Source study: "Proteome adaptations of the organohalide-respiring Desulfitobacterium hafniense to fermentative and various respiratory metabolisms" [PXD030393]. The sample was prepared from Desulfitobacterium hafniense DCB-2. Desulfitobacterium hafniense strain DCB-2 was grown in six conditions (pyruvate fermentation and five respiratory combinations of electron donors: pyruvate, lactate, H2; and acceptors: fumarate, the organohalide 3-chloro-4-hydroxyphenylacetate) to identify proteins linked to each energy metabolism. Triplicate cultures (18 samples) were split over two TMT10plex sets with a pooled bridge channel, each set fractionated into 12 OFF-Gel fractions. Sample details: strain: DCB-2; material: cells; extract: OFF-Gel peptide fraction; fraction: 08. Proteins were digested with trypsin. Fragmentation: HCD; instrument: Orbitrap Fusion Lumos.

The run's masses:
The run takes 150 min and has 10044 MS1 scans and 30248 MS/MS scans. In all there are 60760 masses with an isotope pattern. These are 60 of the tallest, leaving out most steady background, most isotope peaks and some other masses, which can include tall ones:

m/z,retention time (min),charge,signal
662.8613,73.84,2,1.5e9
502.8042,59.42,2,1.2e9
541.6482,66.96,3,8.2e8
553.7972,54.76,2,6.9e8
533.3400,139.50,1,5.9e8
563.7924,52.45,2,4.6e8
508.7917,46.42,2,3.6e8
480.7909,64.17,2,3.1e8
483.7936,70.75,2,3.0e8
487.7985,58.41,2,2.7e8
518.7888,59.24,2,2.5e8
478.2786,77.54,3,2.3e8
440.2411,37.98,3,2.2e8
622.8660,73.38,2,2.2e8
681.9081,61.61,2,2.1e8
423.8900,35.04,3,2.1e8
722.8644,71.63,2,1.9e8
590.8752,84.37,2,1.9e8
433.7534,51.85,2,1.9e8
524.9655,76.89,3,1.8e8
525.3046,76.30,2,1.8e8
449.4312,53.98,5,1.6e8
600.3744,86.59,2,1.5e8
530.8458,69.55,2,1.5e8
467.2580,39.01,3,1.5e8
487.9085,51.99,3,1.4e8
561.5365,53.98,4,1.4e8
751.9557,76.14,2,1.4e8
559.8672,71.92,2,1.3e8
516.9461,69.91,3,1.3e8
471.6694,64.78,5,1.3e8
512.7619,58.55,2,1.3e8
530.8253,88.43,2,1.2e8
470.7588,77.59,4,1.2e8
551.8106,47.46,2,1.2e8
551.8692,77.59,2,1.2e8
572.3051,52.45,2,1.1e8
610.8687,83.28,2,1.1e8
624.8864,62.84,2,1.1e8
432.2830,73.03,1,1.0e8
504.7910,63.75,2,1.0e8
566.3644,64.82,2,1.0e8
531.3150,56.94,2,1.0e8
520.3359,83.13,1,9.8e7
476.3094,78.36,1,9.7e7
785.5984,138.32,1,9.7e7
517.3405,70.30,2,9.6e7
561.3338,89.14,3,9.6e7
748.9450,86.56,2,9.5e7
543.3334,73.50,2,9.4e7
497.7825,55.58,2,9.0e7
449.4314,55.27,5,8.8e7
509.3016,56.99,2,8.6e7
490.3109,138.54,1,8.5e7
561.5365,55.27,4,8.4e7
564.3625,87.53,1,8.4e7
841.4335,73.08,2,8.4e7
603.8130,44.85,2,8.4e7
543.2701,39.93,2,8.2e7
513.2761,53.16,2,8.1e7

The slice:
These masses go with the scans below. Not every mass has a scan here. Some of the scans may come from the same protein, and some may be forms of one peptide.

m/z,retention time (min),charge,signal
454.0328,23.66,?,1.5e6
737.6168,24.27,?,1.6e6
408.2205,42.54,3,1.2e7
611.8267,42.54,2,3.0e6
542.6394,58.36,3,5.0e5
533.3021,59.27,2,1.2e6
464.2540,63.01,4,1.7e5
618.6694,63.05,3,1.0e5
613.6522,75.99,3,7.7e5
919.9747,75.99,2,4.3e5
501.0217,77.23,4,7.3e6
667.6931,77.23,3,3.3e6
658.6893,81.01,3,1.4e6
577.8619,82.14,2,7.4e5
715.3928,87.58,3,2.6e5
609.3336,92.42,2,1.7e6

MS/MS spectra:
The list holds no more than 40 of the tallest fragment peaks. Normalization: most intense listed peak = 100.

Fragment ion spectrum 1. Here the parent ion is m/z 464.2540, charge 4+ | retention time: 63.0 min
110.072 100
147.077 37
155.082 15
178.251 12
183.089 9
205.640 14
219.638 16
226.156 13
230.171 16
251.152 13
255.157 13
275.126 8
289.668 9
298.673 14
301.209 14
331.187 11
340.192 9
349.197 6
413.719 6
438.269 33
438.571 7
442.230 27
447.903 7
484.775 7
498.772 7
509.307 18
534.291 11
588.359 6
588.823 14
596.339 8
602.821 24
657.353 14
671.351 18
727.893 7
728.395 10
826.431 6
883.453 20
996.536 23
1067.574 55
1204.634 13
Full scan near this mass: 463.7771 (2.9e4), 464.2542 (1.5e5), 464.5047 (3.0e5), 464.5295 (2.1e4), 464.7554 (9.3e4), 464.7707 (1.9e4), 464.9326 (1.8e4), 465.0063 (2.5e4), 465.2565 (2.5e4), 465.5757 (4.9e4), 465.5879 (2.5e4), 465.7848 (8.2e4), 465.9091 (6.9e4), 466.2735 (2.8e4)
Ions assigned:
* 147.077 = y2
* 301.209 = b1
* 438.269 = b2
* 219.638 = b2^2
* 509.307 = b3
* 255.157 = b3^2
* 596.339 = b4
* 298.673 = b4^2
* 349.197 = b5^2
* 826.431 = b6
* 413.719 = b6^2
* 883.453 = b7
* 442.230 = b7^2
* 996.536 = b8
* 498.772 = b8^2
* 1067.574 = b9
* 534.291 = b9^2
* 1204.634 = b10
* 602.821 = b10^2
* 671.351 = b11^2
* 447.903 = b11^3
* 727.893 = b12^2
* 289.668 = b4-H2O^2
* 340.192 = b5-H2O^2
* 155.082 = internal-PG
* 251.152 = internal-HL
* 275.126 = internal-HH
* 110.072 = imm H
* 230.171 = intact tag
* 728.395 = b12^2 13C
Putative IDs:
#1 (tmt)-AHASTEGIAHHLPGVAG, probability 99%

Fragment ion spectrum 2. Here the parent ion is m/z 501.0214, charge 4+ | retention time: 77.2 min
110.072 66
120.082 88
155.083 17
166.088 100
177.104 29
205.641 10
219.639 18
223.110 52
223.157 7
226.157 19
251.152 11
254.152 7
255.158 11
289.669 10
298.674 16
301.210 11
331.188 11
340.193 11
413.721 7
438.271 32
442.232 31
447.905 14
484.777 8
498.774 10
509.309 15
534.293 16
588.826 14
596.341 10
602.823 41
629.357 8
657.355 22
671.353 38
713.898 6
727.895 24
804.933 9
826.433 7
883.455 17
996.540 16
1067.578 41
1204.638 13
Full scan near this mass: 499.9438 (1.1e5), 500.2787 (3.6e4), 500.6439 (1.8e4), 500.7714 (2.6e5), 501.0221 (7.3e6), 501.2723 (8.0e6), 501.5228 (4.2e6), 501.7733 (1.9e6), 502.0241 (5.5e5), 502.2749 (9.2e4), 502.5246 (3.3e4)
Compared with scan 1, this peptide measures about 147.07 Da heavier. Shared peaks include that scan's b8^2, b9, b9^2, b10, b10^2, b11^2, b11^3 and b12^2.
Ions assigned:
* 166.088 = y1
* 223.110 = y2
* 301.210 = b1
* 438.271 = b2
* 219.639 = b2^2
* 509.309 = b3
* 255.158 = b3^2
* 596.341 = b4
* 298.674 = b4^2
* 826.433 = b6
* 413.721 = b6^2
* 883.455 = b7
* 442.232 = b7^2
* 996.540 = b8
* 498.774 = b8^2
* 1067.578 = b9
* 534.293 = b9^2
* 1204.638 = b10
* 602.823 = b10^2
* 671.353 = b11^2
* 447.905 = b11^3
* 727.895 = b12^2
* 804.933 = b14^2
* 289.669 = b4-H2O^2
* 340.193 = b5-H2O^2
* 155.083 = internal-PG
* 223.157 = internal-HL-CO
* 251.152 = internal-HL
* 254.152 = internal-PGV
* 110.072 = imm H
* 120.082 = imm F
Putative IDs:
#1 (tmt)-AHASTEGIAHHLPGVAGF, probability 99%

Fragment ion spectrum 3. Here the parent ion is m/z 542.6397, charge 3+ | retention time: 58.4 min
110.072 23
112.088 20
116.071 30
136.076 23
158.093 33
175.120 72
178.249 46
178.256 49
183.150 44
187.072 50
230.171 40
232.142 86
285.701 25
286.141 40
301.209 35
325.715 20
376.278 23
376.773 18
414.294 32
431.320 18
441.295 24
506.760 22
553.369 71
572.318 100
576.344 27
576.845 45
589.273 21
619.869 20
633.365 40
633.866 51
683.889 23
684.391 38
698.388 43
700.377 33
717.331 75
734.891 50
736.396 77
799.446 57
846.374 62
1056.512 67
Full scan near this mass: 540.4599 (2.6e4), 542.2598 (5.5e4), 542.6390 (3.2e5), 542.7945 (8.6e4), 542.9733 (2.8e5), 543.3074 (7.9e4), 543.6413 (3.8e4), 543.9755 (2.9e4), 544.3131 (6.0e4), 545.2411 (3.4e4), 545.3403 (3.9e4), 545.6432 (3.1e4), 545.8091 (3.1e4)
Ions assigned:
* 175.120 = y1
* 232.142 = y2
* 589.273 = y5
* 717.331 = y7
* 846.374 = y8
* 1056.512 = y10
* 301.209 = b1
* 414.294 = b2
* 285.701 = b3^2
* 576.344 = b9^2
* 633.365 = b10^2
* 158.093 = y1-NH3
* 553.369 = b3-NH3
* 325.715 = b4-NH3^2
* 112.088 = imm R-NH3
* 230.171 = intact tag
* 633.866 = b10^2 13C
Putative IDs:
#1 (tmt)-ALRPIEGANNEGR, probability 99%

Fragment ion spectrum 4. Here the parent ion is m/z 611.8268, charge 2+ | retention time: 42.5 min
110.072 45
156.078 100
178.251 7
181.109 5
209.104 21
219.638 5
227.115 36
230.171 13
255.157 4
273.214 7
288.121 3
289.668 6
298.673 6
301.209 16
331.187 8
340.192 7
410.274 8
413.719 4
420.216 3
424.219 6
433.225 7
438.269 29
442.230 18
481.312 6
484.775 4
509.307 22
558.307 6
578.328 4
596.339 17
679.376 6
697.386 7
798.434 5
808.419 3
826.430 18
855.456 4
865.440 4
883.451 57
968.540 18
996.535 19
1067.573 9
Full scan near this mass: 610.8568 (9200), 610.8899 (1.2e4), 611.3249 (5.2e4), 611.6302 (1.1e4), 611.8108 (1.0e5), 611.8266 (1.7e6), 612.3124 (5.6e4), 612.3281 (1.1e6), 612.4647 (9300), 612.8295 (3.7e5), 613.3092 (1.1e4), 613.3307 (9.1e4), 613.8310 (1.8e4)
Against scan 1, this peptide measures about 631.35 Da lighter. The peaks in common include scan 1's b3, b4, b6, b6^2, b7, b7^2, b8 and b9.
Ions assigned:
* 156.078 = y1
* 227.115 = y2
* 301.209 = b1
* 438.269 = b2
* 509.307 = b3
* 596.339 = b4
* 697.386 = b5
* 826.430 = b6
* 413.719 = b6^2
* 883.451 = b7
* 442.230 = b7^2
* 996.535 = b8
* 1067.573 = b9
* 209.104 = y2-H2O
* 578.328 = b4-H2O
* 679.376 = b5-H2O
* 340.192 = b5-H2O^2
* 808.419 = b6-H2O
* 865.440 = b7-H2O
* 433.225 = b7-H2O^2
* 273.214 = a1
* 410.274 = a2
* 481.312 = a3
* 798.434 = a6
* 855.456 = a7
* 968.540 = a8
* 288.121 = internal-TEG
* 110.072 = imm H
* 230.171 = intact tag
Putative IDs:
#1 (tmt)-AHASTEGIAH, probability 99%

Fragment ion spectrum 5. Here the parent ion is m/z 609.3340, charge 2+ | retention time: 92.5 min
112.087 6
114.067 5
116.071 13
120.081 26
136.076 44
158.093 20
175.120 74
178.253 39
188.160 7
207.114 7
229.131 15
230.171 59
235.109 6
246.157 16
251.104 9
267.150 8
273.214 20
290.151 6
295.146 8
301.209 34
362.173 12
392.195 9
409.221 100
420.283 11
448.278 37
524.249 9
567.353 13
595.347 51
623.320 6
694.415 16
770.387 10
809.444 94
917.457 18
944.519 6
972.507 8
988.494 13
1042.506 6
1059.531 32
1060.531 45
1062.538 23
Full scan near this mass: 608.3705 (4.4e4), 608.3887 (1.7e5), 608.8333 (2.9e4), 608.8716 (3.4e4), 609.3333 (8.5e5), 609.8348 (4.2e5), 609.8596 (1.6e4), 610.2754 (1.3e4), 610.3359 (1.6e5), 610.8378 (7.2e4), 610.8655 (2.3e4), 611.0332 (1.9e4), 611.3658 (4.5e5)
Ions assigned:
* 175.120 = y1
* 246.157 = y2
* 409.221 = y3
* 524.249 = y4
* 623.320 = y5
* 770.387 = y6
* 917.457 = y7
* 301.209 = b1
* 448.278 = b2
* 595.347 = b3
* 694.415 = b4
* 809.444 = b5
* 972.507 = b6
* 158.093 = y1-NH3
* 229.131 = y2-NH3
* 392.195 = y3-NH3
* 273.214 = a1
* 420.283 = a2
* 567.353 = a3
* 944.519 = a6
* 207.114 = internal-YA-CO
* 235.109 = internal-YA
* 267.150 = internal-FF-CO
* 295.146 = internal-FF
* 362.173 = internal-FVD
* 112.087 = imm R-NH3
* 120.081 = imm F
* 136.076 = imm Y
* 230.171 = intact tag
Putative IDs:
#1 (tmt)-AFFVDYAR, probability 99%

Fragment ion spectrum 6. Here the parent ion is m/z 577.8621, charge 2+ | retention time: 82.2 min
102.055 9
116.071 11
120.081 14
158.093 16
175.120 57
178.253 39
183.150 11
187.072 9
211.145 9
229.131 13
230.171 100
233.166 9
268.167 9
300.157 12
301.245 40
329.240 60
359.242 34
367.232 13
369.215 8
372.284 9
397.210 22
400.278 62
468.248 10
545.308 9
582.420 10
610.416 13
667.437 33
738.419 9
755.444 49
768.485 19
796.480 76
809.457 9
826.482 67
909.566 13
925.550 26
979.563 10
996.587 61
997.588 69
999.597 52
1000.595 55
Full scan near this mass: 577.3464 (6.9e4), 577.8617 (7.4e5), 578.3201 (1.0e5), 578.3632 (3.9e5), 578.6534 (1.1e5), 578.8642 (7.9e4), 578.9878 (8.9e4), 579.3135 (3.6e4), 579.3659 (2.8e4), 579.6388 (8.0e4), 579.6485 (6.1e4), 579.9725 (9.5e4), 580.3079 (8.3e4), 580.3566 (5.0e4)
Ions assigned:
* 175.120 = y1
* 359.242 = y3
* 545.308 = y5
* 755.444 = y7
* 826.482 = y8
* 329.240 = b1
* 400.278 = b2
* 610.416 = b4
* 667.437 = b5
* 796.480 = b6
* 909.566 = b7
* 158.093 = y1-NH3
* 229.131 = y2-NH3
* 738.419 = y7-NH3
* 809.457 = y8-NH3
* 301.245 = a1
* 372.284 = a2
* 582.420 = a4
* 768.485 = a6
* 183.150 = internal-PL-CO
* 187.072 = internal-GE
* 211.145 = internal-PL
* 268.167 = internal-PLG
* 300.157 = internal-LGE
* 397.210 = internal-PLGE
* 102.055 = imm E
* 230.171 = intact tag
Putative IDs:
#1 (tmt)-VAPLGEIAR, probability 99%

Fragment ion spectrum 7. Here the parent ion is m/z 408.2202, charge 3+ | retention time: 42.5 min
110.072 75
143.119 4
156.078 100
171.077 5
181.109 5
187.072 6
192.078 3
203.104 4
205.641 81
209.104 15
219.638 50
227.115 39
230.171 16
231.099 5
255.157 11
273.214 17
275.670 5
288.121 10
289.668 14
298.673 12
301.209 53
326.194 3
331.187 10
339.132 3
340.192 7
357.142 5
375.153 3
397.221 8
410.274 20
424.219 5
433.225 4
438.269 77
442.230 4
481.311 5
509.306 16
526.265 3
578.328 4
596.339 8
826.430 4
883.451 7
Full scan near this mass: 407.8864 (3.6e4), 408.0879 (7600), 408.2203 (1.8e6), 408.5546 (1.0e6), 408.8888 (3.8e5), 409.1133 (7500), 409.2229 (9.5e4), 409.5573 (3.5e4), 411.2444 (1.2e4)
The same neutral mass as scan 4, in a different charge state and at about the same time. Recurring here: scan 4's b2, b3, b4, b6, b7, b7^2, y1 and y2.
Ions assigned:
* 156.078 = y1
* 227.115 = y2
* 397.221 = y4
* 526.265 = y5
* 301.209 = b1
* 438.269 = b2
* 219.638 = b2^2
* 509.306 = b3
* 255.157 = b3^2
* 596.339 = b4
* 298.673 = b4^2
* 826.430 = b6
* 883.451 = b7
* 442.230 = b7^2
* 209.104 = y2-H2O
* 578.328 = b4-H2O
* 289.668 = b4-H2O^2
* 340.192 = b5-H2O^2
* 433.225 = b7-H2O^2
* 273.214 = a1
* 410.274 = a2
* 481.311 = a3
* 187.072 = internal-EG
* 203.104 = internal-TE-CO
* 231.099 = internal-TE
* 288.121 = internal-TEG
* 375.153 = internal-STEG
* 110.072 = imm H
* 230.171 = intact tag
Putative IDs:
#1 (tmt)-AHASTEGIAH, probability 99%

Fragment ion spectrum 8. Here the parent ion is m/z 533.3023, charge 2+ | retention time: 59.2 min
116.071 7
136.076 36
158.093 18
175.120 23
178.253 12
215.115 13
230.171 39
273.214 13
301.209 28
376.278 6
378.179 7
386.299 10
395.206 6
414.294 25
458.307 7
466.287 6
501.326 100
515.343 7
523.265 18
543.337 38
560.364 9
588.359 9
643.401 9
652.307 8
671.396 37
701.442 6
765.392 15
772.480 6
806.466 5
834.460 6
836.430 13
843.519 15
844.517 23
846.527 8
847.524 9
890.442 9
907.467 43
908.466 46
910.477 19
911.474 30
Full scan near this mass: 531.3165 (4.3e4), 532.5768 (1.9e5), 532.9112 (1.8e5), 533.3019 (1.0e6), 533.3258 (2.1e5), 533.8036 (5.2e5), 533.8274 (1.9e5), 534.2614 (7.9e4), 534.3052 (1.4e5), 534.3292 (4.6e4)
Ions assigned:
* 175.120 = y1
* 395.206 = y3
* 523.265 = y4
* 652.307 = y5
* 765.392 = y6
* 301.209 = b1
* 414.294 = b2
* 543.337 = b3
* 671.396 = b4
* 834.460 = b5
* 158.093 = y1-NH3
* 215.115 = y2-NH3
* 378.179 = y3-NH3
* 273.214 = a1
* 386.299 = a2
* 515.343 = a3
* 643.401 = a4
* 806.466 = a5
* 136.076 = imm Y
* 230.171 = intact tag
Putative IDs:
#1 (tmt)-ALEQYGR, probability 99%

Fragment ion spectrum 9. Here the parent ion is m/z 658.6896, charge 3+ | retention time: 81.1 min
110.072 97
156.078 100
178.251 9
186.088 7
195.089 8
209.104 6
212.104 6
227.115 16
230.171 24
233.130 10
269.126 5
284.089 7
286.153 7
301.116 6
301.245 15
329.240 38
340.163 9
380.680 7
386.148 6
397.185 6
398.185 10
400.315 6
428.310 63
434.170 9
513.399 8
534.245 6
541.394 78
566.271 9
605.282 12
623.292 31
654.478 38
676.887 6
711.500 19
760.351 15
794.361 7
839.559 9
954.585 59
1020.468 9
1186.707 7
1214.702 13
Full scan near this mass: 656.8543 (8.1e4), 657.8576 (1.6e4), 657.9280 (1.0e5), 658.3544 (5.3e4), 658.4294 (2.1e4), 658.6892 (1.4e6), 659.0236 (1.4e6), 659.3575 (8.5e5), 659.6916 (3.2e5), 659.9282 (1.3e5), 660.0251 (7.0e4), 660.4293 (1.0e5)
Ions assigned:
* 156.078 = y1
* 227.115 = y2
* 566.271 = y5
* 623.292 = y6
* 760.351 = y7
* 380.680 = y7^2
* 1020.468 = y9
* 329.240 = b1
* 428.310 = b2
* 541.394 = b3
* 654.478 = b4
* 711.500 = b5
* 839.559 = b6
* 954.585 = b7
* 1214.702 = b9
* 209.104 = y2-H2O
* 301.245 = a1
* 400.315 = a2
* 513.399 = a3
* 1186.707 = a9
* 186.088 = internal-GQ
* 195.089 = internal-HG
* 212.104 = internal-PN
* 269.126 = internal-GPN
* 301.116 = internal-GQD
* 340.163 = internal-PNQ
* 397.185 = internal-GPNQ
* 398.185 = internal-PYH
* 110.072 = imm H
* 230.171 = intact tag
Putative IDs:
#1 (tmt)-VVILGQDPYHGPNQAH, probability 99%

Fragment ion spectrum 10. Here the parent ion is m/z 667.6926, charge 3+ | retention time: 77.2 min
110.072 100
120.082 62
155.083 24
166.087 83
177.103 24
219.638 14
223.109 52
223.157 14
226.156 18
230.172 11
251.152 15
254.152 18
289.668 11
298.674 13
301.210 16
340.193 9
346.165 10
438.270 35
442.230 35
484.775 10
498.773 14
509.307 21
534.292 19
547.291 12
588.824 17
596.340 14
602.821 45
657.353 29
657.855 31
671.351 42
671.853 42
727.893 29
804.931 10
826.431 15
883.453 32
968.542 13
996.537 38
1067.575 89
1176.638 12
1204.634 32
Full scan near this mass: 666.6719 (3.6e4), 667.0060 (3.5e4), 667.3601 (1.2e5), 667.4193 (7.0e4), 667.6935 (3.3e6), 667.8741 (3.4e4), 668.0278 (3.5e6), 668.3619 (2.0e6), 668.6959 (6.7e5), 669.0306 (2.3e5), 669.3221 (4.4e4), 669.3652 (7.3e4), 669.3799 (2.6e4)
Same neutral mass as scan 2, in a different charge state and at about the same time. The peaks in common include that scan's b9^2, b10, b10^2, b11^2, b12^2, b14^2, y1 and y2.
Ions assigned:
* 166.087 = y1
* 223.109 = y2
* 547.291 = y6
* 301.210 = b1
* 438.270 = b2
* 219.638 = b2^2
* 509.307 = b3
* 596.340 = b4
* 298.674 = b4^2
* 826.431 = b6
* 883.453 = b7
* 442.230 = b7^2
* 996.537 = b8
* 498.773 = b8^2
* 1067.575 = b9
* 534.292 = b9^2
* 1204.634 = b10
* 602.821 = b10^2
* 671.351 = b11^2
* 727.893 = b12^2
* 804.931 = b14^2
* 289.668 = b4-H2O^2
* 340.193 = b5-H2O^2
* 968.542 = a8
* 1176.638 = a10
* 155.083 = internal-PG
* 223.157 = internal-HL-CO
* 251.152 = internal-HL
* 254.152 = internal-PGV
* 346.165 = internal-AHH
* 110.072 = imm H
* 120.082 = imm F
* 230.172 = intact tag
* 671.853 = b11^2 13C
Putative IDs:
#1 (tmt)-AHASTEGIAHHLPGVAGF, probability 99%

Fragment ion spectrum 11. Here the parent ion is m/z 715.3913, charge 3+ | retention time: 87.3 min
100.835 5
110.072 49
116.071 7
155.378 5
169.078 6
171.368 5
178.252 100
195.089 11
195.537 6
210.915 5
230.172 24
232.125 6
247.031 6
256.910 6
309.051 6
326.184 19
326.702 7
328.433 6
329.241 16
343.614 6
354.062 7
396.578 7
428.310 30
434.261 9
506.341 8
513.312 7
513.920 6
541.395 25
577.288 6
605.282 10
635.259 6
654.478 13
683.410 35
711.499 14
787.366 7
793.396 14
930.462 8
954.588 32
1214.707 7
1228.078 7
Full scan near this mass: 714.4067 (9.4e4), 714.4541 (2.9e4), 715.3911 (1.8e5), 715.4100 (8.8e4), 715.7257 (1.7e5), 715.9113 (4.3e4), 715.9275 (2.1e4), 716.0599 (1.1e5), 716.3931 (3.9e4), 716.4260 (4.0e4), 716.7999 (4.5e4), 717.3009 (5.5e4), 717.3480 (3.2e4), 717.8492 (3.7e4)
Relative to scan 9, the neutral mass is about 170.11 Da heavier. The peaks in common include scan 9's b1, b2, b3, b4, b5, b7 and b9. Shifted by that mass: scan 9's y1 to 326.184 (y3 here), y6 to 793.396 (y8 here), y7 to 930.462 (y9 here).
Ions assigned:
* 326.184 = y3
* 793.396 = y8
* 930.462 = y9
* 329.241 = b1
* 428.310 = b2
* 541.395 = b3
* 654.478 = b4
* 711.499 = b5
* 954.588 = b7
* 1214.707 = b9
* 195.089 = internal-HG
* 605.282 = internal-PNQAHG
* 110.072 = imm H
* 230.172 = intact tag
Putative IDs:
#1 (tmt)-VVILGQDPYHGPNQAHGL, probability 99%

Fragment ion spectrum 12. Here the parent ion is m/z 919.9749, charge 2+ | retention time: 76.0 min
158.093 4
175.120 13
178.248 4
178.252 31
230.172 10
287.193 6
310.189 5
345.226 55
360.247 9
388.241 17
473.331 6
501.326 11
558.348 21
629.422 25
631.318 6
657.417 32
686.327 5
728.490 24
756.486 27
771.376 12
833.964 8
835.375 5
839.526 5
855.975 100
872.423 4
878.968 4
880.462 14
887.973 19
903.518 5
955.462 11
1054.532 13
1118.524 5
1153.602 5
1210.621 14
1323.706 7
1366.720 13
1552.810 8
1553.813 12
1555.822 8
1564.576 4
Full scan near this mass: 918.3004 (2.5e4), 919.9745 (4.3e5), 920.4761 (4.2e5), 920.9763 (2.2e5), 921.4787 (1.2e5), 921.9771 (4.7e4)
Ions assigned:
* 175.120 = y1
* 345.226 = y3
* 631.318 = y6
* 835.375 = y8
* 287.193 = b1
* 388.241 = b2
* 501.326 = b3
* 558.348 = b4
* 657.417 = b5
* 756.486 = b6
* 903.518 = b7
* 158.093 = y1-NH3
* 771.376 = y8-CH4SO
* 872.423 = y9-CH4SO
* 839.526 = b7-CH4SO
* 360.247 = a2
* 473.331 = a3
* 629.422 = a5
* 728.490 = a6
* 887.973 = p-CH4SO^2
* 230.172 = intact tag
Putative IDs:
#1 (tmt)-GTLGVVM(ox)TGM(ox)GNDGLR, probability 99%

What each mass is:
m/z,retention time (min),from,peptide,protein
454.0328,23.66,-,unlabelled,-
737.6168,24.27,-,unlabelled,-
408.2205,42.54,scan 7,(tmt)-AHASTEGIAH,pgk
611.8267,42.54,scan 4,(tmt)-AHASTEGIAH,pgk
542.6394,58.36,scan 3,(tmt)-ALRPIEGANNEGR,ATP-dependent endonuclease of the OLD family-like protein (B8FV59)
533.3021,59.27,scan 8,(tmt)-ALEQYGR,clpB
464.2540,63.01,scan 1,(tmt)-AHASTEGIAHHLPGVAG,pgk
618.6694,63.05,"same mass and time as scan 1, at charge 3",(tmt)-AHASTEGIAHHLPGVAG,pgk
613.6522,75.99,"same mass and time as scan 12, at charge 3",(tmt)-GTLGVVM(ox)TGM(ox)GNDGLR,cheB
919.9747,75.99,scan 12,(tmt)-GTLGVVM(ox)TGM(ox)GNDGLR,cheB
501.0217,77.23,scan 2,(tmt)-AHASTEGIAHHLPGVAGF,pgk
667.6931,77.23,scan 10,(tmt)-AHASTEGIAHHLPGVAGF,pgk
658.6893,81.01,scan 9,(tmt)-VVILGQDPYHGPNQAH,ung
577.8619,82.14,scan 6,(tmt)-VAPLGEIAR,cheB
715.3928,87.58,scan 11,(tmt)-VVILGQDPYHGPNQAHGL,ung
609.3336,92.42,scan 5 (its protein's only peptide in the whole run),(tmt)-AFFVDYAR,Peptidase M29 aminopeptidase II (B8FYK2) (rests on one peptide)

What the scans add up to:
- Scans 1, 2, 4, 7 and 10: 3 peptides of Phosphoglycerate kinase (pgk, B8FXW2). These scans cover residues 154-171 of its 395 residues.
- Scans 6 and 12: 2 peptides of Protein-glutamate methylesterase/protein-glutamine glutaminase (cheB, Q24T61). These scans cover residues 322-337 and 375-383 of its 392 residues.
- Scans 9 and 11: 2 peptides of Uracil-DNA glycosylase (ung, B8FSV8). These scans cover residues 58-75 of its 223 residues.